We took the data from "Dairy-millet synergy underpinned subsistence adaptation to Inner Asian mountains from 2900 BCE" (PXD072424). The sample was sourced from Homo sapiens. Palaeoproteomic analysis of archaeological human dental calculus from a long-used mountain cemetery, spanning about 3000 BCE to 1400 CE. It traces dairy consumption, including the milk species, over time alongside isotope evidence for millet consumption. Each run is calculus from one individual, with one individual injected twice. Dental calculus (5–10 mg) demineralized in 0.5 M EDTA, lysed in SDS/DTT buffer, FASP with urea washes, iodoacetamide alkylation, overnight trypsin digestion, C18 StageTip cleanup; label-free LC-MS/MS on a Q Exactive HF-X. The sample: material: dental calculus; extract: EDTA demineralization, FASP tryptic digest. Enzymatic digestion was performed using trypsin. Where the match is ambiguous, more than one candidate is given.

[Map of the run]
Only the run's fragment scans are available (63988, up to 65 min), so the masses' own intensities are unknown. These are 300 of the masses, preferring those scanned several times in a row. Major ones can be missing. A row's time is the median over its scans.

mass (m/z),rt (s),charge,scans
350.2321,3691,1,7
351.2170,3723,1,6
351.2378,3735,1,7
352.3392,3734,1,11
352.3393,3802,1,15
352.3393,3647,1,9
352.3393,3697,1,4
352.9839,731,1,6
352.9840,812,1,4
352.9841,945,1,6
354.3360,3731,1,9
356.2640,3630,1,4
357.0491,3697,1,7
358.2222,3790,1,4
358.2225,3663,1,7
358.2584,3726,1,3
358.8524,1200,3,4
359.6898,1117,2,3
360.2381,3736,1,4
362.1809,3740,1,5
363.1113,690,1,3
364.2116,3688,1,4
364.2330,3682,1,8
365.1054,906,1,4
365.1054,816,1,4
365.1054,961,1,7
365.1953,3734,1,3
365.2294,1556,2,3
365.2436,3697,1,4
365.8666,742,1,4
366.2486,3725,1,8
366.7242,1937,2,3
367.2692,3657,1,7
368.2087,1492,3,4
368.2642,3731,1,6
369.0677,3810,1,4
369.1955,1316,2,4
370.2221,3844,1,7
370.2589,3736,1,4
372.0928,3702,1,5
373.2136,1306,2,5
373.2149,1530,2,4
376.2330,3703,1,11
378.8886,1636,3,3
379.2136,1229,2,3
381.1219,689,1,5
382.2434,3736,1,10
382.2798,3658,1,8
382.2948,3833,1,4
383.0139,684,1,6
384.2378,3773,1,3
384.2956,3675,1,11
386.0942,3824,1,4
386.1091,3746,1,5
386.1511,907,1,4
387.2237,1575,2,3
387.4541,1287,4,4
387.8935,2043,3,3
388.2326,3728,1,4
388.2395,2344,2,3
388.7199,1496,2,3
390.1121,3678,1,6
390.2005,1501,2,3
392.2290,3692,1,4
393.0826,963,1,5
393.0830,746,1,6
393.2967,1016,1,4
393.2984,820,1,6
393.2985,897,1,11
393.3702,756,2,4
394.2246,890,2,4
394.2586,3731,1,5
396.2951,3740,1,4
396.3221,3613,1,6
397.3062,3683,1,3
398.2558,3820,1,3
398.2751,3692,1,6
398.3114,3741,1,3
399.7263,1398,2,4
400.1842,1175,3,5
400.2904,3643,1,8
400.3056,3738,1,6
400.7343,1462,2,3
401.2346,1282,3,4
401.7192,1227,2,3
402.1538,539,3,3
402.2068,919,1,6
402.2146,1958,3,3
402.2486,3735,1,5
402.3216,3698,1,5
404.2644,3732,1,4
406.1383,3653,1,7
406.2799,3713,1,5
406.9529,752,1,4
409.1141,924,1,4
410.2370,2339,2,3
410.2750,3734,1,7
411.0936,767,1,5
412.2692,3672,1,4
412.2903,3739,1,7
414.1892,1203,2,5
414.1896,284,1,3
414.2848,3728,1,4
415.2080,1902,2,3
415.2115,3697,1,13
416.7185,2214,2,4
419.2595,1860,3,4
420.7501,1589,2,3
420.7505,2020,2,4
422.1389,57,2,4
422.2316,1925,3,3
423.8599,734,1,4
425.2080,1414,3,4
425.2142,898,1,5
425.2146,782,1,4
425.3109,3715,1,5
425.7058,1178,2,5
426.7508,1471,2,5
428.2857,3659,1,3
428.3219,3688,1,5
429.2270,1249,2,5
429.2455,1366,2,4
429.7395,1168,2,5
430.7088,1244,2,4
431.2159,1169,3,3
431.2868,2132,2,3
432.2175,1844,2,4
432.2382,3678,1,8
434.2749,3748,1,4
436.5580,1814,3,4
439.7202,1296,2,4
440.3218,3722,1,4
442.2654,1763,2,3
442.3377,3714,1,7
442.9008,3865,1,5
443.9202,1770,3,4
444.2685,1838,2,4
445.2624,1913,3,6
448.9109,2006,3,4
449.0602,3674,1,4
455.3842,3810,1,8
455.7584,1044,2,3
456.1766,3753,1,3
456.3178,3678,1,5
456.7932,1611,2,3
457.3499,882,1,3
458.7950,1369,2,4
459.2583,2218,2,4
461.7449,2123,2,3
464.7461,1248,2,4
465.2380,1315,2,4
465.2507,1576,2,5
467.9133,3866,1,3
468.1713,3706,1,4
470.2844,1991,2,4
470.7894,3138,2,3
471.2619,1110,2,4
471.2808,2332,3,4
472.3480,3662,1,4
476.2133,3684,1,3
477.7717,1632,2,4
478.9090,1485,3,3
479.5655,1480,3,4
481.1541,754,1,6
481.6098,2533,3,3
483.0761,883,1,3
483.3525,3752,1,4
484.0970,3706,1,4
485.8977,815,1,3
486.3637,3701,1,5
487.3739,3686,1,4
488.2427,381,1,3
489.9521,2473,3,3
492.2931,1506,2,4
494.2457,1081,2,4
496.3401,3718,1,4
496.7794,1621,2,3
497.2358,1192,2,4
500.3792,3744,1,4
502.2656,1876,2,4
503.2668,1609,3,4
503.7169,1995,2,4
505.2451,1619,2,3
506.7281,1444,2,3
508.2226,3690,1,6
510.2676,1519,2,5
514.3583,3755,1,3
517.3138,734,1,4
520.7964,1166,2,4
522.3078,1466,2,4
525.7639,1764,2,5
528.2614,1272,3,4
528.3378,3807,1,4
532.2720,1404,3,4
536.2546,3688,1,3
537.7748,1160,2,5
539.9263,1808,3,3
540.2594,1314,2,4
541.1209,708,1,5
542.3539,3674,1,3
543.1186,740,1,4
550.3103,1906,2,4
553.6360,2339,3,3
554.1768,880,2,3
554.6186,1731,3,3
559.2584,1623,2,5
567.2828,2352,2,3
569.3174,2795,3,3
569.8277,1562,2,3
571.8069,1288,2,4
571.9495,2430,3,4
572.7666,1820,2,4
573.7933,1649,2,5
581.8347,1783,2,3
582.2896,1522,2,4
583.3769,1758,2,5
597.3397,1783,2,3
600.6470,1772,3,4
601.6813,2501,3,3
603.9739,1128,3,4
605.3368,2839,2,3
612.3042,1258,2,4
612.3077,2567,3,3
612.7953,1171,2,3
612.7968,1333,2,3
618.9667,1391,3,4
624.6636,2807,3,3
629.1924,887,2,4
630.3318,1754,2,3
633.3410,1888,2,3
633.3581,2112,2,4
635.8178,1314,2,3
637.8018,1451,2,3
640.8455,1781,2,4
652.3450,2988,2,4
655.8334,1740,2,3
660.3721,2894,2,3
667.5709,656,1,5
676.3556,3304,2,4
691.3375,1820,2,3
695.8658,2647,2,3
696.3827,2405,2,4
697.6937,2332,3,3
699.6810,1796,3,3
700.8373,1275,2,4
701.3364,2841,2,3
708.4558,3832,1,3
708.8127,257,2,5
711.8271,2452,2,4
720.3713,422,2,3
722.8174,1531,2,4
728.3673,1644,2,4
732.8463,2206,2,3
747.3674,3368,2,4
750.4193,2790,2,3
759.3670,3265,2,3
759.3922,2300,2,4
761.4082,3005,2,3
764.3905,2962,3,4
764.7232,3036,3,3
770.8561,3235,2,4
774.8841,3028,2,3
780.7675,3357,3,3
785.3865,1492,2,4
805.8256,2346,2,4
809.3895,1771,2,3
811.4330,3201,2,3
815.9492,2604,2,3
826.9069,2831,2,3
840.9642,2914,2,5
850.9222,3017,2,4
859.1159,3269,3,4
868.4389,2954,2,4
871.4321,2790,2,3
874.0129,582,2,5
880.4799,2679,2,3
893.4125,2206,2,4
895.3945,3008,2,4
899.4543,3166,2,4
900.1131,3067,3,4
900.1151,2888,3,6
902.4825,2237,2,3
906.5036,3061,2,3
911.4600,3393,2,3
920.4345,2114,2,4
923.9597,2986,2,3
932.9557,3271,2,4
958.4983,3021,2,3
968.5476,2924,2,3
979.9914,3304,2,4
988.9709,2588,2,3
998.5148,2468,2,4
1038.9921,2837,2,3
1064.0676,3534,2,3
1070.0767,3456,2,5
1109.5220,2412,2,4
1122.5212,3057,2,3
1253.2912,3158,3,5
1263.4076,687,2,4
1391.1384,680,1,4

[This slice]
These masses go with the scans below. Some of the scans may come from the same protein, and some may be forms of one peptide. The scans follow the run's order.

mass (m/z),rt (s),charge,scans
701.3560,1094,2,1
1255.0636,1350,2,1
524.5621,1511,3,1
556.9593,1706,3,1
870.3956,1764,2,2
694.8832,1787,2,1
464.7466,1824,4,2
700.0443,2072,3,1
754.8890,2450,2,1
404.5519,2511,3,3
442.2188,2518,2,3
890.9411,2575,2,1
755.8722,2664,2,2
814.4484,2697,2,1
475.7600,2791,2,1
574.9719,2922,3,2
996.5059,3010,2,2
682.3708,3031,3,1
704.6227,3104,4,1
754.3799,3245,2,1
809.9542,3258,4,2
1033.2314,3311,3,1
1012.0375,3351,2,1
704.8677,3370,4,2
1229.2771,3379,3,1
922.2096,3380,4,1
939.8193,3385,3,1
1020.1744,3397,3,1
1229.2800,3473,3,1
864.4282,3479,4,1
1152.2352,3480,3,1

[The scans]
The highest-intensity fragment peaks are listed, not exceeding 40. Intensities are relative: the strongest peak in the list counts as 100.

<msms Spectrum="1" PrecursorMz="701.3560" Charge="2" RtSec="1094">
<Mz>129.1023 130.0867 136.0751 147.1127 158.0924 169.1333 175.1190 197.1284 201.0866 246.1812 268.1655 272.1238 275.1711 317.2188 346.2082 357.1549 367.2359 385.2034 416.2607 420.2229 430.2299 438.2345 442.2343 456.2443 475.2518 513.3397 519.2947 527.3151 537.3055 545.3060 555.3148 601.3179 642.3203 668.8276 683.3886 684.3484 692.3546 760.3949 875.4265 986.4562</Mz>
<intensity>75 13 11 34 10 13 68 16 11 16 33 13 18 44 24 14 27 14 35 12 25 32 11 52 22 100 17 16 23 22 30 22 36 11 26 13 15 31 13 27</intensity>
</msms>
Peptide: unassigned

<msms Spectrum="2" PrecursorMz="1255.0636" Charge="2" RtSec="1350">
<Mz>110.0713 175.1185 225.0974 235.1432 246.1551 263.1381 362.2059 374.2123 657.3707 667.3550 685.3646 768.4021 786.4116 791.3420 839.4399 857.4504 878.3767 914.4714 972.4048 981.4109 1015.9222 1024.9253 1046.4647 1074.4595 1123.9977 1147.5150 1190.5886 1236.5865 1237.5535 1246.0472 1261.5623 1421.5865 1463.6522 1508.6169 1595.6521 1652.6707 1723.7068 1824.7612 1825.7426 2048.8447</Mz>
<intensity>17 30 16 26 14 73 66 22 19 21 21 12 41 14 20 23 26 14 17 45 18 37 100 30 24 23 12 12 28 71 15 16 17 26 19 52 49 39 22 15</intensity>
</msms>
Peptide: YVVVSHTAGSSC(cam)NTPASC(cam)QQ(deam)QAR
Posterior probability: 60%
Other possibilities: YVVVSHTAGSSC(cam)NTPASC(cam)Q(deam)QQAR, 30%; YVVVSHTAGSSC(cam)NTPASC(cam)QQQ(deam)AR, 5%
Protein: Peptidoglycan recognition protein 1 (PGLYRP1, O75594)
Peak assignments, assuming the first: 175.1185 = y1 | 246.1551 = y2 | 374.2123 = y3 | 791.3420 = y6 | 878.3767 = y7 | 1046.4647 = y9 | 1147.5150 = y10 | 1261.5623 = y11 | 1421.5865 = y12 | 1508.6169 = y13 | 1595.6521 = y14 | 1652.6707 = y15 | 1723.7068 = y16 | 1824.7612 = y17 | 981.4109 = y18++ | 2048.8447 = y19 | 1024.9253 = y19++ | 1074.4595 = y20++ | 1123.9977 = y21++ | 263.1381 = b2 | 362.2059 = b3 | 685.3646 = b6 | 786.4116 = b7 | 857.4504 = b8 | 914.4714 = b9 | 1463.6522 = b14 | 972.4048 = y18-H2O++ | 1015.9222 = y19-H2O++ | 667.3550 = b6-H2O | 768.4021 = b7-H2O | 839.4399 = b8-H2O | 235.1432 = a2 | 657.3707 = a6 | 1246.0472 = prec-H2O++ | 225.0974 = internal-SH | 110.0713 = imm. H

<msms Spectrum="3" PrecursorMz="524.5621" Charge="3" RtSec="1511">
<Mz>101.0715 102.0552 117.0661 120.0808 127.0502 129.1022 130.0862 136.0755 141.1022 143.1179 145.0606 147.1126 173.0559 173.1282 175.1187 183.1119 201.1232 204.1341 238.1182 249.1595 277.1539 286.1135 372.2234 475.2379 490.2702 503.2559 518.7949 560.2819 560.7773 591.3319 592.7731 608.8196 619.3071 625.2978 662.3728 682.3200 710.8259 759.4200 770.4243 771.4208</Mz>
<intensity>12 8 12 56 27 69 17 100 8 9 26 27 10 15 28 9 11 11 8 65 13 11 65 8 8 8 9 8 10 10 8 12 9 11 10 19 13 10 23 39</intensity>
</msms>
Peptide: SGNEDEFRN(deam)M(ox)VTR
Posterior probability: 30%
Protein: Alpha-amylase 1A (AMY1A, P0DUB6) (or a close relative), if the peptide is right
Peak assignments: 175.1187 = y1 | 592.7731 = y9++ | 145.0606 = b2 | 127.0502 = b2-H2O | 117.0661 = a2 | 102.0552 = imm. E | 120.0808 = imm. F

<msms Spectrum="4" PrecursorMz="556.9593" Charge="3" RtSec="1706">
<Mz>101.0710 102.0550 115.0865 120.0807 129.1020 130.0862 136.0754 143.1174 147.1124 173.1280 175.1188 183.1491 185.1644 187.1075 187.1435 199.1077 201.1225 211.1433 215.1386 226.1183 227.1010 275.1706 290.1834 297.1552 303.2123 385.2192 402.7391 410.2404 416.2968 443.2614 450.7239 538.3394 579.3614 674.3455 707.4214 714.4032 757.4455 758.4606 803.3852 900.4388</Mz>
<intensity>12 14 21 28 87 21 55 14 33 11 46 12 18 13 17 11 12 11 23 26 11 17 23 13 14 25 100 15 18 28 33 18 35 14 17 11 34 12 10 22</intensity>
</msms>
Peptide: EKELSSEPQTPPAQK
Posterior probability: 35%
Protein: Microtubule-associated protein 1A (MAP1A, P78559), if the peptide is right
Peak assignments: 147.1124 = y1 | 275.1706 = y2 | 443.2614 = y4 | 385.2192 = y7++ | 674.3455 = b6 | 803.3852 = b7 | 900.4388 = b8 | 450.7239 = b8++ | 129.1020 = y1-H2O | 130.0862 = y1-NH3 | 102.0550 = a1 | 101.0710 = imm. Q

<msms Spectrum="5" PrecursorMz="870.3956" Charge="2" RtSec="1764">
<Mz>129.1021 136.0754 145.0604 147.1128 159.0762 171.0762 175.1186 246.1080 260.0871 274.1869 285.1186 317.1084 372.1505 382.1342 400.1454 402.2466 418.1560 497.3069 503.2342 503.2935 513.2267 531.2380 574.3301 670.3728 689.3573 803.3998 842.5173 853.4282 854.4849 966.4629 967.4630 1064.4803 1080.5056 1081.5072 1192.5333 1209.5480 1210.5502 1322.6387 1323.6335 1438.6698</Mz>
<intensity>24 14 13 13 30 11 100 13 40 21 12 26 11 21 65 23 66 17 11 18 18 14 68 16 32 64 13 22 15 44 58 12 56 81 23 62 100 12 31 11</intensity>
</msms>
Peptide: TGSGDIENYNDATQVR
Posterior probability: 99%
Protein: Alpha-amylase 1A (AMY1A, P0DUB6) (or a close relative)
Peak assignments: 175.1186 = y1 | 274.1869 = y2 | 402.2466 = y3 | 503.2935 = y4 | 574.3301 = y5 | 689.3573 = y6 | 803.3998 = y7 | 966.4629 = y8 | 1080.5056 = y9 | 1209.5480 = y10 | 1322.6387 = y11 | 159.0762 = b2 | 246.1080 = b3 | 418.1560 = b5 | 531.2380 = b6 | 285.1186 = b4-H2O | 400.1454 = b5-H2O | 513.2267 = b6-H2O | 145.0604 = internal-GS | 260.0871 = internal-SGD | 317.1084 = internal-GSGD | 136.0754 = imm. Y

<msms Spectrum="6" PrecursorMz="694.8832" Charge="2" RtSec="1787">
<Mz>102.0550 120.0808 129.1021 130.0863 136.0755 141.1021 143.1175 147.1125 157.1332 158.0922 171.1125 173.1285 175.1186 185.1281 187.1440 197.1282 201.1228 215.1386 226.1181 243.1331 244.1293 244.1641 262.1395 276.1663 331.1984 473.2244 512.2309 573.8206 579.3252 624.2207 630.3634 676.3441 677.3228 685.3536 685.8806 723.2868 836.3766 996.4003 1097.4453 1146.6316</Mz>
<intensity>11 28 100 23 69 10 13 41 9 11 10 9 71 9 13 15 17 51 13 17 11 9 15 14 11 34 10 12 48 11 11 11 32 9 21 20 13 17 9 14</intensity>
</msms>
Peptide: ELAN(deam)TIKN(deam)IKDK
Posterior probability: 55%
Protein: Protein S100-A12 (S100A12, P80511), if the peptide is right
Peak assignments: 147.1125 = y1 | 262.1395 = y2 | 1146.6316 = y10 | 573.8206 = y10++ | 630.3634 = y11++ | 243.1331 = b2 | 129.1021 = y1-H2O | 130.0863 = y1-NH3 | 244.1293 = y2-H2O | 512.2309 = b5-H2O | 102.0550 = a1 | 215.1386 = a2 | 685.8806 = prec-H2O++

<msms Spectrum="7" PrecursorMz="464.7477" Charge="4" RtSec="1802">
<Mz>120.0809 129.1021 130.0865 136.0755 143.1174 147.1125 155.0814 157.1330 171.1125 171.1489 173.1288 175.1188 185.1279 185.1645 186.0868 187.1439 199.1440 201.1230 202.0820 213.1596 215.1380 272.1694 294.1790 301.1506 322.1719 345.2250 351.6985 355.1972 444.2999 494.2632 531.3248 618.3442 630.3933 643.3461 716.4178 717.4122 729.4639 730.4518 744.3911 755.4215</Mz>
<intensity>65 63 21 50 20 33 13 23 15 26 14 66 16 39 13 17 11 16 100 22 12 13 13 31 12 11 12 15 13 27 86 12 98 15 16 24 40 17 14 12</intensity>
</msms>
Peptide: unknown

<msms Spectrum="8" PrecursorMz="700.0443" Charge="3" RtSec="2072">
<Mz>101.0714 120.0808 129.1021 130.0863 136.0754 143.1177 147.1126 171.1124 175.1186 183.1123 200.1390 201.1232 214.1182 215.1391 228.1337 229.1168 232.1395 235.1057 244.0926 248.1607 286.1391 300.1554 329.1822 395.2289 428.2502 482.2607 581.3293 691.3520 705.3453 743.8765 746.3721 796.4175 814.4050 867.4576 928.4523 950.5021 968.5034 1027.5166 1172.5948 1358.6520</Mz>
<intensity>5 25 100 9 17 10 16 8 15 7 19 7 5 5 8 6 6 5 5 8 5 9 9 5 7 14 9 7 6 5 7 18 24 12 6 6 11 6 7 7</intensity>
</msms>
Peptide: TQVVAGTNYYIKVRAGDNK as its M+1 isotope
Posterior probability: 55%
Protein: Cystatin-A (CSTA, P01040), if the peptide is right
Peak assignments: 147.1126 = y1 | 329.1822 = b3 | 428.2502 = b4 | 129.1021 = y1-H2O | 130.0863 = y1-NH3 | 482.2607 = b5-NH3 | 101.0714 = imm. Q | 136.0754 = imm. Y

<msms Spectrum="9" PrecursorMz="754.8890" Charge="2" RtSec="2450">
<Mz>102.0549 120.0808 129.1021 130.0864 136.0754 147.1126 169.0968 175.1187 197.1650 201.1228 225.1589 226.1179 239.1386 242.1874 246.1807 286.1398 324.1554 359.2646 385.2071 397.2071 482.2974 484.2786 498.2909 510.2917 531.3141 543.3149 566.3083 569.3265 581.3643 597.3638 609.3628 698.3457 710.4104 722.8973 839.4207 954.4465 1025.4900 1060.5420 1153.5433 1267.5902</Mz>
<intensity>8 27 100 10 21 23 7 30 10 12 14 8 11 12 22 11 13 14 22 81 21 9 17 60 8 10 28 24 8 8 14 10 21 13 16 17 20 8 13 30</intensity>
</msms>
Peptide: IKNQADC(cam)IPFFR
Posterior probability: 99%
Protein: Myeloperoxidase (MPO, P05164)
Peak assignments: 175.1187 = y1 | 566.3083 = y4 | 839.4207 = y6 | 954.4465 = y7 | 1025.4900 = y8 | 1153.5433 = y9 | 1267.5902 = y10 | 698.3457 = y11++ | 242.1874 = b2 | 225.1589 = b2-NH3 | 120.0808 = imm. F

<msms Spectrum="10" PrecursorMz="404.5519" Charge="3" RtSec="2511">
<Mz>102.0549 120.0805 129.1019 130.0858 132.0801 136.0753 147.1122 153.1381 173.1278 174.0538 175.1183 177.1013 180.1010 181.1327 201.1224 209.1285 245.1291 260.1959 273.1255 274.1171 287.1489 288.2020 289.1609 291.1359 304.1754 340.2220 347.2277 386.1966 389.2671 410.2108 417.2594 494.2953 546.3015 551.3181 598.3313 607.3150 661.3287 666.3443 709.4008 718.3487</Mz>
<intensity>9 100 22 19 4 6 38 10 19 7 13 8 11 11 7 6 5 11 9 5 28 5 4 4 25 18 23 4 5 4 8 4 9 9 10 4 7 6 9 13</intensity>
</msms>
Peptide: FRIEDGFSLK
Posterior probability: 99%
Protein: Antithrombin-III (SERPINC1, P01008)
Peak assignments: 147.1122 = y1 | 260.1959 = y2 | 347.2277 = y3 | 494.2953 = y4 | 551.3181 = y5 | 666.3443 = y6 | 304.1754 = b2 | 417.2594 = b3 | 546.3015 = b4 | 661.3287 = b5 | 718.3487 = b6 | 129.1019 = y1-H2O | 130.0858 = y1-NH3 | 287.1489 = b2-NH3 | 389.2671 = a3 | 173.1278 = internal-SL-CO | 201.1224 = internal-SL | 102.0549 = imm. E | 120.0805 = imm. F

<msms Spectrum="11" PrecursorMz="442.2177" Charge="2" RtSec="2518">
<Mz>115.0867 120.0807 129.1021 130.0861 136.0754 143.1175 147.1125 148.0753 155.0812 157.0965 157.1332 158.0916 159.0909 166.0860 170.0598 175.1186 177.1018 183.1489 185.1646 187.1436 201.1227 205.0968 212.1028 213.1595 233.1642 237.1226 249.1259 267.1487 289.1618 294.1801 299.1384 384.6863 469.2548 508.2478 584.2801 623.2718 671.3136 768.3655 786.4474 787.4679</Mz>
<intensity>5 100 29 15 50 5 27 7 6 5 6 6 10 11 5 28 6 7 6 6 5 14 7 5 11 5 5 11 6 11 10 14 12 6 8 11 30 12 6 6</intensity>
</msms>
Peptide: unidentified

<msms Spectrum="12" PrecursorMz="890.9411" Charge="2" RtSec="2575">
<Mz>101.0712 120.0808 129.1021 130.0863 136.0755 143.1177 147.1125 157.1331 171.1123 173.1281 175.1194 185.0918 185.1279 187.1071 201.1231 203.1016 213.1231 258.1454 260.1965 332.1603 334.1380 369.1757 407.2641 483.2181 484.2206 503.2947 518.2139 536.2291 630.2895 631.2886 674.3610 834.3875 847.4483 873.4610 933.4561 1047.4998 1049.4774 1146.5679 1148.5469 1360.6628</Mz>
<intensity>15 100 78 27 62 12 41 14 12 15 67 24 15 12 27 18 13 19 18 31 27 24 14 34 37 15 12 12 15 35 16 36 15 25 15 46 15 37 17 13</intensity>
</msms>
Peptide: TTFAN(deam)VVNVC(cam)GNQSIR
Posterior probability: 99%
Protein: Eosinophil cationic protein (RNASE3, P12724)
Peak assignments: 175.1194 = y1 | 503.2947 = y4 | 674.3610 = y6 | 834.3875 = y7 | 933.4561 = y8 | 1047.4998 = y9 | 1146.5679 = y10 | 1360.6628 = y12 | 203.1016 = b2 | 536.2291 = b5 | 185.0918 = b2-H2O | 332.1603 = b3-H2O | 334.1380 = internal-FAN(deam) | 101.0712 = imm. Q | 120.0808 = imm. F

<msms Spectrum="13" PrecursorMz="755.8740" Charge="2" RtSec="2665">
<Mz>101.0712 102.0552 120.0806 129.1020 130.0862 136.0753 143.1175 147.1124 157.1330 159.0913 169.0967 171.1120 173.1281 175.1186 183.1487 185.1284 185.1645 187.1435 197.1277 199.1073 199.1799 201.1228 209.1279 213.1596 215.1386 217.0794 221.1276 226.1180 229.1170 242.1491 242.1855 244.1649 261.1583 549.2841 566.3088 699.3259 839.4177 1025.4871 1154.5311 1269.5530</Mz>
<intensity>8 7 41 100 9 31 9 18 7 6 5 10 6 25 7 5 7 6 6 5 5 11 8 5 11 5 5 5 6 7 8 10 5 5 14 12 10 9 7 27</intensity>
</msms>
Relative to scan 9, this peptide measures about 1.97 Da heavier. The peaks in common include scan 9's b2, y1, y4, y6 and y8. Moved by the same mass, divided by the ion's charge: that scan's y10 to 1269.5530, y11++ to 699.3259.
Peptide: IKN(deam)Q(deam)ADC(cam)IPFFR
Posterior probability: 99%
Protein: Myeloperoxidase (MPO, P05164)
Peak assignments: 175.1186 = y1 | 566.3088 = y4 | 839.4177 = y6 | 1025.4871 = y8 | 1154.5311 = y9 | 1269.5530 = y10 | 699.3259 = y11++ | 242.1855 = b2 | 549.2841 = y4-NH3 | 120.0806 = imm. F

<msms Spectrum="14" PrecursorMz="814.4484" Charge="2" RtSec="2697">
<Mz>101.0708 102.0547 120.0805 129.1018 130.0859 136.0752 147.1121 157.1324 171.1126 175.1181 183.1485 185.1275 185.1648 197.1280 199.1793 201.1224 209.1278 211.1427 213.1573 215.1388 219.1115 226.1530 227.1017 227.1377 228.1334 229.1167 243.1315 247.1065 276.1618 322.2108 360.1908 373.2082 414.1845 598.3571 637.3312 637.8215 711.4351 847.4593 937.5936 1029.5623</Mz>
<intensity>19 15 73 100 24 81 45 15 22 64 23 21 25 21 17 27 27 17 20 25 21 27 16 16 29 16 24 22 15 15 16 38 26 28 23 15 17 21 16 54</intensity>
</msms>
Peptide: DDITM(ox)VLILPKPEK
Posterior probability: 70%
Protein: Antithrombin-III (SERPINC1, P01008), if the peptide is right
Peak assignments: 147.1121 = y1 | 373.2082 = y3 | 598.3571 = y5 | 711.4351 = y6 | 937.5936 = y8 | 129.1018 = y1-H2O | 130.0859 = y1-NH3 | 102.0547 = imm. E

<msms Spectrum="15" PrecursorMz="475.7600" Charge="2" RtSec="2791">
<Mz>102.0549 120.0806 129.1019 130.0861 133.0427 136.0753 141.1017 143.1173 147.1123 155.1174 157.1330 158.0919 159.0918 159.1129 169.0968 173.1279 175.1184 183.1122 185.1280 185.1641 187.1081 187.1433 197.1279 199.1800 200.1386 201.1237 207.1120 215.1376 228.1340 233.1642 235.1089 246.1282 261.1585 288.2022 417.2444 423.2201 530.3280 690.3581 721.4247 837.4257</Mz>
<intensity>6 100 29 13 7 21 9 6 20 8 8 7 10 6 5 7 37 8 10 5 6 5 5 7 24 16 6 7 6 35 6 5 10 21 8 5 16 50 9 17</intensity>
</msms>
Peptide: LFC(cam)LQ(deam)LR
Posterior probability: 99%
Protein: Myeloid cell nuclear differentiation antigen (MNDA, P41218)
Peak assignments: 175.1184 = y1 | 288.2022 = y2 | 417.2444 = y3 | 530.3280 = y4 | 690.3581 = y5 | 837.4257 = y6 | 261.1585 = b2 | 158.0919 = y1-NH3 | 233.1642 = a2 | 120.0806 = imm. F | 133.0427 = imm. C(cam)

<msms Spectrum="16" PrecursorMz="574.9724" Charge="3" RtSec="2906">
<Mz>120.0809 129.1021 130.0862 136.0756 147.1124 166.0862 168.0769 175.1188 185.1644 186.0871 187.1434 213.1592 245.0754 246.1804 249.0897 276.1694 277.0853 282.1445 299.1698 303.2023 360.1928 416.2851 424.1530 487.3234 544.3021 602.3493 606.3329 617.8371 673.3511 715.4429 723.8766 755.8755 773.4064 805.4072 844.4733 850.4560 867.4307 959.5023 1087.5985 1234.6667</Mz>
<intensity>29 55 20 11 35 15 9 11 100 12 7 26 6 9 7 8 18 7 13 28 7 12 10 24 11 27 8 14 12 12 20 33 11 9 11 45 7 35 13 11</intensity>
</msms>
Peptide: IM(ox)VQ(deam)KKLEELQ(deam)SMK
Posterior probability: 30%
Other possibilities: IVM(ox)Q(deam)KKLEELQ(deam)SMK, 20%
Protein: Protein piccolo (PCLO, Q9Y6V0), if the peptide is right
Peak assignments, assuming the first: 147.1124 = y1 | 1234.6667 = y10 | 617.8371 = y10++ | 805.4072 = y13++ | 360.1928 = b3 | 129.1021 = y1-H2O | 130.0862 = y1-NH3 | 673.3511 = y11-H2O++ | 773.4064 = y13-CH4SO++ | 606.3329 = b10-H2O++

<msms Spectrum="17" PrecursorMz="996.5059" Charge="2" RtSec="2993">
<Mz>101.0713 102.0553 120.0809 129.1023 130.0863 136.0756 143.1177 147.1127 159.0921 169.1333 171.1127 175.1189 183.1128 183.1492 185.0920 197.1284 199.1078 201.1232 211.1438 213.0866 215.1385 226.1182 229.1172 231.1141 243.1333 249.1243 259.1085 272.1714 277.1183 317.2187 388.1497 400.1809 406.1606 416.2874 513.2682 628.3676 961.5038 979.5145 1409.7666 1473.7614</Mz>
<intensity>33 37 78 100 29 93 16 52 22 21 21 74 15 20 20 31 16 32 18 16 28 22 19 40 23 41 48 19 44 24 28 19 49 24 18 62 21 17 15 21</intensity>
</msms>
Peptide: EFQ(deam)LPSSQISM(ox)VPN(deam)VGLK
Posterior probability: 90%
Protein: Bactericidal permeability-increasing protein (BPI, P17213)
Peak assignments: 147.1127 = y1 | 317.2187 = y3 | 416.2874 = y4 | 628.3676 = y6 | 961.5038 = y9 | 1473.7614 = y14 | 277.1183 = b2 | 406.1606 = b3 | 129.1023 = y1-H2O | 130.0863 = y1-NH3 | 1409.7666 = y14-CH4SO | 259.1085 = b2-H2O | 388.1497 = b3-H2O | 102.0553 = a1 | 249.1243 = a2 | 143.1177 = internal-GL-CO | 169.1333 = internal-VP-CO | 171.1127 = internal-GL | 183.1128 = internal-IS-H2O | 183.1492 = internal-LP-CO | 185.0920 = internal-PS | 197.1284 = internal-VP | 201.1232 = internal-IS | 211.1438 = internal-LP | 213.0866 = internal-PN(deam) | 215.1385 = internal-Q(deam)L-CO | 243.1333 = internal-Q(deam)L | 400.1809 = internal-PSSQ | 513.2682 = internal-PSSQI | 101.0713 = imm. Q | 120.0809 = imm. F

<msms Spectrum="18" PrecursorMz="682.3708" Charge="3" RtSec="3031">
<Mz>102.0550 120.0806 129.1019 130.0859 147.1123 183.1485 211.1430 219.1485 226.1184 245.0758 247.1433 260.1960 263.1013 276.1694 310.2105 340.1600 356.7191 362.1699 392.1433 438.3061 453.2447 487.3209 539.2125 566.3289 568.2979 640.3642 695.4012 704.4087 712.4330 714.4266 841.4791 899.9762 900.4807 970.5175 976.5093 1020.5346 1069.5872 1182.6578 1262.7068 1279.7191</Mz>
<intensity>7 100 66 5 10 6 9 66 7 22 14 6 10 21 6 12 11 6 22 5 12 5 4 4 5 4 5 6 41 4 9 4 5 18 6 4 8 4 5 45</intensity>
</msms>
Peptide: VFDEFKPLVEEPQNLIK
Posterior probability: 99%
Protein: Albumin (ALB, P02768)
Peak assignments: 147.1123 = y1 | 260.1960 = y2 | 487.3209 = y4 | 712.4330 = y6 | 356.7191 = y6++ | 841.4791 = y7 | 970.5175 = y8 | 1069.5872 = y9 | 1182.6578 = y10 | 1279.7191 = y11 | 640.3642 = y11++ | 704.4087 = y12++ | 899.9762 = y15++ | 247.1433 = b2 | 362.1699 = b3 | 976.5093 = b8 | 129.1019 = y1-H2O | 130.0859 = y1-NH3 | 695.4012 = y6-NH3 | 219.1485 = a2 | 183.1485 = internal-PL-CO | 211.1430 = internal-PL | 226.1184 = internal-PQ | 245.0758 = internal-DE | 263.1013 = internal-FD | 276.1694 = internal-FK | 310.2105 = internal-PLV | 340.1600 = internal-PQN | 392.1433 = internal-FDE | 438.3061 = internal-KPLV | 453.2447 = internal-PQNL | 539.2125 = internal-FDEF | 566.3289 = internal-PQNLI | 568.2979 = internal-PLVEE | 102.0550 = imm. E | 120.0806 = imm. F | 900.4807 = y15++ isotope

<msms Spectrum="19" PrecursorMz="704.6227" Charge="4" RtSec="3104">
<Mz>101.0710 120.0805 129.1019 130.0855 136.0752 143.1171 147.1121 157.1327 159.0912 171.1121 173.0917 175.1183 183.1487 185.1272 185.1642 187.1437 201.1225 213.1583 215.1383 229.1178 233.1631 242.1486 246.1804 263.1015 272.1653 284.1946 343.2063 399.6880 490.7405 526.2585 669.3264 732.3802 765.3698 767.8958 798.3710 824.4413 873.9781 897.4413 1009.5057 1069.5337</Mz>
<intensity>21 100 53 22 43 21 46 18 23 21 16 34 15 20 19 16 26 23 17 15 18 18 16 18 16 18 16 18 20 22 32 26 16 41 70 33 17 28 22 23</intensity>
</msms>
Peptide: SVRPNDEVTAVLAVQTELKEC(cam)MVVK
Posterior probability: 90%
Protein: Prolactin-inducible protein (PIP, P12273)
Peak assignments: 147.1121 = y1 | 246.1804 = y2 | 765.3698 = y6 | 732.3802 = y12++ | 767.8958 = y13++ | 824.4413 = y14++ | 873.9781 = y15++ | 343.2063 = b3 | 669.3264 = b6 | 798.3710 = b7 | 399.6880 = b7++ | 897.4413 = b8 | 1069.5337 = b10 | 129.1019 = y1-H2O | 130.0855 = y1-NH3 | 490.7405 = b9-H2O++ | 526.2585 = b10-H2O++ | 143.1171 = internal-AV-CO | 157.1327 = internal-LA-CO | 171.1121 = internal-AV | 173.0917 = internal-TA | 185.1272 = internal-LA | 185.1642 = internal-VL-CO | 201.1225 = internal-VT | 213.1583 = internal-VL | 229.1178 = internal-EV | 284.1946 = internal-AVL | 101.0710 = imm. Q

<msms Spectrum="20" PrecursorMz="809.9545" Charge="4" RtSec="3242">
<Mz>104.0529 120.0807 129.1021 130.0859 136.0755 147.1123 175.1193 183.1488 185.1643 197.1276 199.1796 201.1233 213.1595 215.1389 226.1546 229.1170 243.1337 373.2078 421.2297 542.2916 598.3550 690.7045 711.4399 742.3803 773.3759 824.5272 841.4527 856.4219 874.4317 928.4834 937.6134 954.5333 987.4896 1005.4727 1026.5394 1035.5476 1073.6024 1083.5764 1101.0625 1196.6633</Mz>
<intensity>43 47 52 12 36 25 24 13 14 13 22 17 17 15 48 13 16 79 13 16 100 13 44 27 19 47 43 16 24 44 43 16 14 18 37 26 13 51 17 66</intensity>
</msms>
Peptide: RVAEGTQVLELPFKGDDITMVLILPKPEK
Posterior probability: 99%
Protein: Antithrombin-III (SERPINC1, P01008)
Peak assignments: 147.1123 = y1 | 373.2078 = y3 | 598.3550 = y5 | 711.4399 = y6 | 824.5272 = y7 | 937.6134 = y8 | 742.3803 = b7 | 841.4527 = b8 | 421.2297 = b8++ | 954.5333 = b9 | 1083.5764 = b10 | 542.2916 = b10++ | 1196.6633 = b11 | 928.4834 = b17++ | 1035.5476 = b19++ | 690.7045 = b19+++ | 1101.0625 = b20++ | 129.1021 = y1-H2O | 130.0859 = y1-NH3 | 120.0807 = b2-NH3++ | 1026.5394 = b19-H2O++ | 185.1643 = internal-VL-CO | 197.1276 = internal-IT-H2O | 201.1233 = internal-DI-CO | 213.1595 = internal-VL | 215.1389 = internal-IT | 226.1546 = internal-PK | 229.1170 = internal-DI | 243.1337 = internal-LE | 104.0529 = imm. M

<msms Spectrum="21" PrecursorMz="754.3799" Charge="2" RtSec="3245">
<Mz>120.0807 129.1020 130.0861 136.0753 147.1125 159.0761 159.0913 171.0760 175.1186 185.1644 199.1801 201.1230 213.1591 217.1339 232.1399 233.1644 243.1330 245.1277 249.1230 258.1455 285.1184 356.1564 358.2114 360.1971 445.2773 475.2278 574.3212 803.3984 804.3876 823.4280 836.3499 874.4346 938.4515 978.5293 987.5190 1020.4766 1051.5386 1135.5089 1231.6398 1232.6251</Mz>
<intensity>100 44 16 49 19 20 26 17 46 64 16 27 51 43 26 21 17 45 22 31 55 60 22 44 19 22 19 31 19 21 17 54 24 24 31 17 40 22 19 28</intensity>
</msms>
Peptide: Q(deam)FPFLASIQN(deam)QGR
Posterior probability: 80%
Other possibilities: QFPFLASIQN(deam)QGR as its M+1 isotope, 10%
Protein: Azurocidin (AZU1, P20160)
Peak assignments, assuming the first: 175.1186 = y1 | 232.1399 = y2 | 360.1971 = y3 | 475.2278 = y4 | 803.3984 = y7 | 874.4346 = y8 | 987.5190 = y9 | 1231.6398 = y11 | 356.1564 = b3-H2O | 249.1230 = a2 | 358.2114 = internal-PFL | 120.0807 = imm. F

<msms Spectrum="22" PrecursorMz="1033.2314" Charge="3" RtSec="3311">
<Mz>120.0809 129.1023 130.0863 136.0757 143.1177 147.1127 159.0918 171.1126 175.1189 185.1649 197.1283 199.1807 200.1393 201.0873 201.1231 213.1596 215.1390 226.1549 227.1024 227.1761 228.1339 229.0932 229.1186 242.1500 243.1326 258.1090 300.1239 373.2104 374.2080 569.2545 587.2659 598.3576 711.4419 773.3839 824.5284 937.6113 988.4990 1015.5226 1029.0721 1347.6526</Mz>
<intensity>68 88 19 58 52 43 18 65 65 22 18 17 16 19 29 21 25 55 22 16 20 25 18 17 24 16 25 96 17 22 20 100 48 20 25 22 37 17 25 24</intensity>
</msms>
Relative to scan 20, this peptide measures about 139.12 Da lighter. Recurring here: scan 20's y1, y3, y5, y6, y7 and y8.
Peptide: VAEGTQ(deam)VLELPFKGDDITM(ox)VLILPKPEK
Posterior probability: 80%
Protein: Antithrombin-III (SERPINC1, P01008), if the peptide is right
Peak assignments: 147.1127 = y1 | 373.2104 = y3 | 598.3576 = y5 | 711.4419 = y6 | 824.5284 = y7 | 937.6113 = y8 | 1029.0721 = y18++ | 171.1126 = b2 | 587.2659 = b6 | 129.1023 = y1-H2O | 130.0863 = y1-NH3 | 242.1500 = y4-H2O++ | 569.2545 = b6-H2O | 143.1177 = a2 | 185.1649 = internal-VL-CO | 197.1283 = internal-IT-H2O | 199.1807 = internal-LI-CO | 201.0873 = internal-AE | 201.1231 = internal-Q(deam)V-CO | 213.1596 = internal-VL | 215.1390 = internal-IT | 226.1549 = internal-PK | 227.1024 = internal-PE | 227.1761 = internal-LI | 229.1186 = internal-Q(deam)V | 243.1326 = internal-LE | 258.1090 = internal-AEG | 120.0809 = imm. F

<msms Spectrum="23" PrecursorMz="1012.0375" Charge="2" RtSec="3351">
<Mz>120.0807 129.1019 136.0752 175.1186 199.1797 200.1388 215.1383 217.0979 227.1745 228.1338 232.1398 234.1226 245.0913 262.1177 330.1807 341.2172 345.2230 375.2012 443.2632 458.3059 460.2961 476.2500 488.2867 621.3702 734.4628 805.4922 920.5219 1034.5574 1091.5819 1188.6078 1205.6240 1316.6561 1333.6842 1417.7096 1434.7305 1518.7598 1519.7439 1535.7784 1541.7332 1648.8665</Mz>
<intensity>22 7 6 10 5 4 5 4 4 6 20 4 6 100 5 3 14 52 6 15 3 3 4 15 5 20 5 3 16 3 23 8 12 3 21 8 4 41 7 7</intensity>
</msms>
Peptide: LNFLTSEQALADFAELIK
Posterior probability: 85%
Protein: Lysosomal Pro-X carboxypeptidase (PRCP, P42785)
Peak assignments: 1434.7305 = y13 | 1535.7784 = y14 | 1648.8665 = y15 | 228.1338 = b2 | 375.2012 = b3 | 488.2867 = b4 | 1188.6078 = b11 | 129.1019 = y1-H2O | 1417.7096 = y13-NH3 | 1518.7598 = y14-NH3 | 200.1388 = a2 | 476.2500 = internal-NFLT | 120.0807 = imm. F

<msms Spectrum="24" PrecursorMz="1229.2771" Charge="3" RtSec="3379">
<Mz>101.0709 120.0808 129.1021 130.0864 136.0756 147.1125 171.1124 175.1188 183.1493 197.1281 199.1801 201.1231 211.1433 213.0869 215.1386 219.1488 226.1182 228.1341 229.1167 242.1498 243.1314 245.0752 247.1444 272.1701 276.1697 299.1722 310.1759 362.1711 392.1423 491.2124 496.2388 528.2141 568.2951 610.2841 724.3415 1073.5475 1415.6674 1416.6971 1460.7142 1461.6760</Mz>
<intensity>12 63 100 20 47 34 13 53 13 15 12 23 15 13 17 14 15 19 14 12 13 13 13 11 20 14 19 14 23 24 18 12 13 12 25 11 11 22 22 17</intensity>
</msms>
Peptide: VFDEFKPLVEEPQN(deam)LIKQN(deam)C(cam)ELFEQLGEYK
Posterior probability: 15%
Other possibilities: VFDEFKPLVEEPQ(deam)NLIKQN(deam)C(cam)ELFEQLGEYK, 15%; VFDEFKPLVEEPQNLIKQ(deam)N(deam)C(cam)ELFEQLGEYK, 10%; VFDEFKPLVEEPQ(deam)N(deam)LIKQNC(cam)ELFEQLGEYK, 10%
Protein: Albumin (ALB, P02768), if the peptide is right
Peak assignments, assuming the first: 147.1125 = y1 | 310.1759 = y2 | 496.2388 = y4 | 1460.7142 = y24++ | 247.1444 = b2 | 362.1711 = b3 | 491.2124 = b4 | 129.1021 = y1-H2O | 130.0864 = y1-NH3 | 219.1488 = a2 | 299.1722 = internal-QLG | 392.1423 = internal-FDE | 568.2951 = internal-PLVEE | 101.0709 = imm. Q | 120.0808 = imm. F | 136.0756 = imm. Y

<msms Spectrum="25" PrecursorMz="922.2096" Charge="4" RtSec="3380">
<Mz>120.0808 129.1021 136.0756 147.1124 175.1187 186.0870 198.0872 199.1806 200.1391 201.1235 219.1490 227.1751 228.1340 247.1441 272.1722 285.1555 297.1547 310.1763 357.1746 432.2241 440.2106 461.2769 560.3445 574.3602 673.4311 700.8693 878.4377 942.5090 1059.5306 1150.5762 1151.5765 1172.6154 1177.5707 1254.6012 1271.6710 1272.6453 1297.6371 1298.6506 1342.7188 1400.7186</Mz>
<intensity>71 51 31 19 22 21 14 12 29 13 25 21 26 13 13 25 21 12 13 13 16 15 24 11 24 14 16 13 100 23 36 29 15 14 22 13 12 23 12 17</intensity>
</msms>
Peptide: VFDEFKPLVEEPQN(deam)LIKQNC(cam)ELFEQLGEYK as its M+1 isotope
Posterior probability: 40%
Other possibilities: VFDEFKPLVEEPQ(deam)NLIKQNC(cam)ELFEQLGEYK as its M+1 isotope, 10%
Protein: Albumin (ALB, P02768), if the peptide is right
Peak assignments, assuming the first: 147.1124 = y1 | 310.1763 = y2 | 247.1441 = b2 | 432.2241 = b7++ | 129.1021 = y1-H2O | 219.1490 = a2 | 357.1746 = internal-QN(deam)L | 120.0808 = imm. F | 136.0756 = imm. Y

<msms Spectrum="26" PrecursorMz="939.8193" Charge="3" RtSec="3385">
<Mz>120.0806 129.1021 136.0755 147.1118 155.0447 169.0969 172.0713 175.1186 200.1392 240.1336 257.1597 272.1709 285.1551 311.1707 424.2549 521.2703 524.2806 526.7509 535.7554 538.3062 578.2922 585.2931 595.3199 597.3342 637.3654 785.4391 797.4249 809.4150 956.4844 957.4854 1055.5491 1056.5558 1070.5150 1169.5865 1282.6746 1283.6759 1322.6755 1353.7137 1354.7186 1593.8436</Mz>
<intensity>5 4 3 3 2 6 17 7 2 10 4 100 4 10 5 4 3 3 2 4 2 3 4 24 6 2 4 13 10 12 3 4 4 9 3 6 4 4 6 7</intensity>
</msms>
Peptide: SVRPN(deam)DEVTAVLAVQTELKEC(cam)MVVK as its M+1 isotope
Posterior probability: 45%
Other possibilities: SVRPN(deam)DEVTAVLAVQ(deam)TELKEC(cam)MVVK, 15%
Protein: Prolactin-inducible protein (PIP, P12273), if the peptide is right
Peak assignments, assuming the first: 147.1118 = y1 | 1070.5150 = b10 | 535.7554 = b10++ | 1169.5865 = b11 | 585.2931 = b11++ | 1282.6746 = b12 | 1353.7137 = b13 | 129.1021 = y1-H2O | 169.0969 = b2-H2O | 526.7509 = b10-H2O++ | 1283.6759 = b12 isotope | 1354.7186 = b13 isotope

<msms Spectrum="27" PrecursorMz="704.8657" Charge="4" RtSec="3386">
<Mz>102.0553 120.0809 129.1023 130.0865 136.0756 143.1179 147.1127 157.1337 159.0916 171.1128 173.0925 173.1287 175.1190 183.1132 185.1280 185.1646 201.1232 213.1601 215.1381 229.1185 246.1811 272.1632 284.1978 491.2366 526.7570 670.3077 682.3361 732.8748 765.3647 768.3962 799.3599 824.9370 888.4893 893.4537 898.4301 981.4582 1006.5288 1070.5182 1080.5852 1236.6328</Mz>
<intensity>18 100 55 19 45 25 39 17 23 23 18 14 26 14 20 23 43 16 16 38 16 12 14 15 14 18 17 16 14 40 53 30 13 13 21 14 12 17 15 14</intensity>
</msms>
Against scan 19, the neutral mass is about 0.97 Da heavier. Shared peaks include that scan's y1, y2 and y6. Moved by the same mass: scan 19's b6 to 670.3077, b7 to 799.3599, b8 to 898.4301, b10 to 1070.5182.
Peptide: SVRPN(deam)DEVTAVLAVQTELKEC(cam)MVVK
Posterior probability: 85%
Protein: Prolactin-inducible protein (PIP, P12273)
Peak assignments: 147.1127 = y1 | 246.1811 = y2 | 173.1287 = y3++ | 765.3647 = y6 | 893.4537 = y7 | 1006.5288 = y8 | 1236.6328 = y10 | 670.3077 = b6 | 799.3599 = b7 | 898.4301 = b8 | 1070.5182 = b10 | 129.1023 = y1-H2O | 130.0865 = y1-NH3 | 981.4582 = b9-H2O | 491.2366 = b9-H2O++ | 526.7570 = b10-H2O++ | 284.1978 = internal-AVL | 102.0553 = imm. E

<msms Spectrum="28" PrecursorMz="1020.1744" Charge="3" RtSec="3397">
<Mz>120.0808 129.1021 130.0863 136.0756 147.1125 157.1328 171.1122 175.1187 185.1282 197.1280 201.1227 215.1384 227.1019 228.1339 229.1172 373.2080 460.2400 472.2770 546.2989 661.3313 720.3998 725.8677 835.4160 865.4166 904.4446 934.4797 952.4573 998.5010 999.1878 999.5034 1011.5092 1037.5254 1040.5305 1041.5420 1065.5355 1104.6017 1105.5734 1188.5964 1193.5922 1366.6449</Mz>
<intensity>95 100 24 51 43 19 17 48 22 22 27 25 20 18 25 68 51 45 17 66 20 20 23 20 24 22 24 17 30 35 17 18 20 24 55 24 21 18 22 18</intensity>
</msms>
Relative to scan 10, the neutral mass is about 1846.87 Da heavier. Recurring here: that scan's b4, b5 and y1.
Peptide: FRIEDGFSLKEQLQ(deam)DM(ox)GLVDLFSPEK
Posterior probability: 90%
Protein: Antithrombin-III (SERPINC1, P01008)
Peak assignments: 147.1125 = y1 | 373.2080 = y3 | 460.2400 = y4 | 720.3998 = y6 | 835.4160 = y7 | 934.4797 = y8 | 1104.6017 = y10 | 1366.6449 = y12 | 546.2989 = b4 | 661.3313 = b5 | 865.4166 = b7 | 952.4573 = b8 | 1065.5355 = b9 | 725.8677 = b12++ | 904.4446 = b15++ | 129.1021 = y1-H2O | 130.0863 = y1-NH3 | 171.1122 = internal-GL | 201.1227 = internal-SL | 227.1019 = internal-PE | 229.1172 = internal-DL | 120.0808 = imm. F

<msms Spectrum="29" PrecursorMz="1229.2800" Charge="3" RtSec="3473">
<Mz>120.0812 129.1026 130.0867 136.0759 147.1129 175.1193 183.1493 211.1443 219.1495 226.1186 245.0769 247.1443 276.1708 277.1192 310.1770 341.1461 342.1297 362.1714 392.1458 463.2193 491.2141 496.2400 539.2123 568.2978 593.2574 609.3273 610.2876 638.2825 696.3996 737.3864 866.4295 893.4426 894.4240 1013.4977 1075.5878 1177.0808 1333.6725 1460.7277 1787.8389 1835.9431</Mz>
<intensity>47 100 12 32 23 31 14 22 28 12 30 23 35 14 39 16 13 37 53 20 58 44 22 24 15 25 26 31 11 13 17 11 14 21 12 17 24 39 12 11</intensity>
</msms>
Relative to scan 18, the neutral mass is about 1640.73 Da heavier. The peaks in common include that scan's b2, b3 and y1. Moved by the same mass, divided by the ion's charge: that scan's y6++ to 1177.0808 (y19++ here), y11++ to 1460.7277 (y24++ here).
Peptide: VFDEFKPLVEEPQNLIKQ(deam)N(deam)C(cam)ELFEQLGEYK
Posterior probability: 75%
Other possibilities: VFDEFKPLVEEPQ(deam)N(deam)LIKQNC(cam)ELFEQLGEYK, 10%
Protein: Albumin (ALB, P02768)
Peak assignments, assuming the first: 147.1129 = y1 | 310.1770 = y2 | 496.2400 = y4 | 609.3273 = y5 | 737.3864 = y6 | 866.4295 = y7 | 1013.4977 = y8 | 1787.8389 = y14 | 894.4240 = y14++ | 1177.0808 = y19++ | 1460.7277 = y24++ | 247.1443 = b2 | 362.1714 = b3 | 491.2141 = b4 | 638.2825 = b5 | 1075.5878 = b9 | 1333.6725 = b11 | 129.1026 = y1-H2O | 130.0867 = y1-NH3 | 219.1495 = a2 | 463.2193 = a4 | 610.2876 = a5 | 183.1493 = internal-PL-CO | 211.1443 = internal-PL | 226.1186 = internal-PQ | 245.0769 = internal-DE | 276.1708 = internal-FK | 277.1192 = internal-EF | 392.1458 = internal-FDE | 539.2123 = internal-FDEF | 568.2978 = internal-PLVEE | 120.0812 = imm. F | 136.0759 = imm. Y

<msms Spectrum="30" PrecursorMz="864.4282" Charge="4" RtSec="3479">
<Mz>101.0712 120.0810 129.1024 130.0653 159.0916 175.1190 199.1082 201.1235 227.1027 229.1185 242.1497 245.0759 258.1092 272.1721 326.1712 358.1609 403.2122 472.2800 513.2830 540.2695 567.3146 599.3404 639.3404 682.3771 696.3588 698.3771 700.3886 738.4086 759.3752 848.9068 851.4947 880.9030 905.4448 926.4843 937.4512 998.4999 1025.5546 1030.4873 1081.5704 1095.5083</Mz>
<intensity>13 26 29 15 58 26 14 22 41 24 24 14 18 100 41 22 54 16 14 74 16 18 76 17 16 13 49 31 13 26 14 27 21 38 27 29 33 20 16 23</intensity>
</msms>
Peptide: VEKELTPEVLQEWLDELEEM(ox)M(ox)LVVHMPR
Posterior probability: 99%
Protein: Antithrombin-III (SERPINC1, P01008)
Peak assignments: 175.1190 = y1 | 272.1721 = y2 | 403.2122 = y3 | 540.2695 = y4 | 639.3404 = y5 | 738.4086 = y6 | 851.4947 = y7 | 880.9030 = y14++ | 937.4512 = y15++ | 1030.4873 = y16++ | 229.1185 = b2 | 599.3404 = b5 | 700.3886 = b6 | 926.4843 = b8 | 1025.5546 = b9 | 513.2830 = b9++ | 698.3771 = b12++ | 1081.5704 = y9-CH4SO | 848.9068 = y14-CH4SO++ | 905.4448 = y15-CH4SO++ | 682.3771 = b6-H2O | 201.1235 = a2 | 199.1082 = internal-TP | 227.1027 = internal-PE | 242.1497 = internal-LQ | 245.0759 = internal-DE | 258.1092 = internal-QE | 326.1712 = internal-PEV | 358.1609 = internal-LDE | 472.2800 = internal-KELT | 567.3146 = internal-PEVLQ | 696.3588 = internal-PEVLQE | 101.0712 = imm. Q | 159.0916 = imm. W

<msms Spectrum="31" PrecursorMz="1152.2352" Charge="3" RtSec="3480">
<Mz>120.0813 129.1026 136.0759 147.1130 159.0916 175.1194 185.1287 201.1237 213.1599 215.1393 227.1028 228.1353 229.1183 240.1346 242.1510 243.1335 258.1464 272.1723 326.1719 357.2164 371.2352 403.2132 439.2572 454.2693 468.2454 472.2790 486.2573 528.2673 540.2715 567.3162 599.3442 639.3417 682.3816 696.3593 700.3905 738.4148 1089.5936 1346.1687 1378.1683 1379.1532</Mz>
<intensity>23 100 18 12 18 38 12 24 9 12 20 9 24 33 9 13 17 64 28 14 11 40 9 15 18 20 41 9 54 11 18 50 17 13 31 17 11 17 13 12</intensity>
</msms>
The same neutral mass as scan 30, in a different charge state and at about the same time. Shared peaks include that scan's b5, b6, y1, y2, y3, y4, y5 and y6.
Peptide: VEKELTPEVLQEWLDELEEM(ox)M(ox)LVVHMPR
Posterior probability: 85%
Protein: Antithrombin-III (SERPINC1, P01008)
Peak assignments: 175.1194 = y1 | 272.1723 = y2 | 403.2132 = y3 | 540.2715 = y4 | 639.3417 = y5 | 738.4148 = y6 | 1378.1683 = y22++ | 229.1183 = b2 | 357.2164 = b3 | 486.2573 = b4 | 599.3442 = b5 | 700.3905 = b6 | 1346.1687 = y22-CH4SO++ | 468.2454 = b4-H2O | 682.3816 = b6-H2O | 201.1237 = a2 | 213.1599 = internal-VL | 215.1393 = internal-LT | 227.1028 = internal-PE | 240.1346 = internal-EK-H2O | 242.1510 = internal-LQ | 243.1335 = internal-EL | 258.1464 = internal-EK | 326.1719 = internal-PEV | 439.2572 = internal-PEVL | 472.2790 = internal-KELT | 567.3162 = internal-PEVLQ | 696.3593 = internal-PEVLQE | 159.0916 = imm. W

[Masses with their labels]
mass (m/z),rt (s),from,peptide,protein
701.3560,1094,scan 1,unlabelled,-
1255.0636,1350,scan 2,YVVVSHTAGSSC(cam)NTPASC(cam)QQ(deam)QAR (site uncertain),PGLYRP1
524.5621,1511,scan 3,SGNEDEFRN(deam)M(ox)VTR (only a guess),"AMY1A (or a close relative), if the peptide is right"
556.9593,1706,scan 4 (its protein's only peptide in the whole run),EKELSSEPQTPPAQK (only a guess),"MAP1A, if the peptide is right (rests on one peptide)"
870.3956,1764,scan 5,TGSGDIENYNDATQVR,AMY1A (or a close relative)
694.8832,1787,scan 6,ELAN(deam)TIKN(deam)IKDK (uncertain),"S100A12, if the peptide is right"
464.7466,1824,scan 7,unlabelled,-
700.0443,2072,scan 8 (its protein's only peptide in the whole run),TQVVAGTNYYIKVRAGDNK as its M+1 isotope (uncertain),"CSTA, if the peptide is right (rests on one peptide)"
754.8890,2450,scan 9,IKNQADC(cam)IPFFR,MPO
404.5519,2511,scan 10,FRIEDGFSLK,SERPINC1
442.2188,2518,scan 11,unlabelled,-
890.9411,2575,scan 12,TTFAN(deam)VVNVC(cam)GNQSIR,RNASE3
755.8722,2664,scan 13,IKN(deam)Q(deam)ADC(cam)IPFFR,MPO
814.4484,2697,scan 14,DDITM(ox)VLILPKPEK (uncertain),"SERPINC1, if the peptide is right"
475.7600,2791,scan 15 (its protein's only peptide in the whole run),LFC(cam)LQ(deam)LR,MNDA (rests on one peptide)
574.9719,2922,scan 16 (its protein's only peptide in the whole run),IM(ox)VQ(deam)KKLEELQ(deam)SMK (only a guess),"PCLO, if the peptide is right (rests on one peptide)"
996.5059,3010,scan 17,EFQ(deam)LPSSQISM(ox)VPN(deam)VGLK,BPI
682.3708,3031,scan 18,VFDEFKPLVEEPQNLIK,ALB
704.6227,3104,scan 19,SVRPNDEVTAVLAVQTELKEC(cam)MVVK,PIP
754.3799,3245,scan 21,Q(deam)FPFLASIQN(deam)QGR (uncertain),AZU1
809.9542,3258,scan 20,RVAEGTQVLELPFKGDDITMVLILPKPEK,SERPINC1
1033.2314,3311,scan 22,VAEGTQ(deam)VLELPFKGDDITM(ox)VLILPKPEK (uncertain),"SERPINC1, if the peptide is right"
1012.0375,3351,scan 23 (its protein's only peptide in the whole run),LNFLTSEQALADFAELIK,PRCP (rests on one peptide)
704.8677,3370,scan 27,SVRPN(deam)DEVTAVLAVQTELKEC(cam)MVVK,PIP
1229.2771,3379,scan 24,VFDEFKPLVEEPQN(deam)LIKQN(deam)C(cam)ELFEQLGEYK (only a guess),"ALB, if the peptide is right"
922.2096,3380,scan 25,VFDEFKPLVEEPQN(deam)LIKQNC(cam)ELFEQLGEYK as its M+1 isotope (only a guess),"ALB, if the peptide is right"
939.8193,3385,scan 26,SVRPN(deam)DEVTAVLAVQTELKEC(cam)MVVK as its M+1 isotope (only a guess),"PIP, if the peptide is right"
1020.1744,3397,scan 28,FRIEDGFSLKEQLQ(deam)DM(ox)GLVDLFSPEK,SERPINC1
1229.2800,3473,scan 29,VFDEFKPLVEEPQNLIKQ(deam)N(deam)C(cam)ELFEQLGEYK (site uncertain),ALB
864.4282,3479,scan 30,VEKELTPEVLQEWLDELEEM(ox)M(ox)LVVHMPR,SERPINC1
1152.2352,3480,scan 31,VEKELTPEVLQEWLDELEEM(ox)M(ox)LVVHMPR,SERPINC1

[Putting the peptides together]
- Scans 10, 20, 28, 30 and 31: 4 peptides of Antithrombin-III (SERPINC1, P01008). These scans cover residues 294-322 and 327-380 of its 464 residues. Scans 14 and 22 may belong here too.
- Scans 18 and 29: 2 peptides of Albumin (ALB, P02768). These scans cover residues 397-426 of its 609 residues. Scans 24 and 25 may belong here too.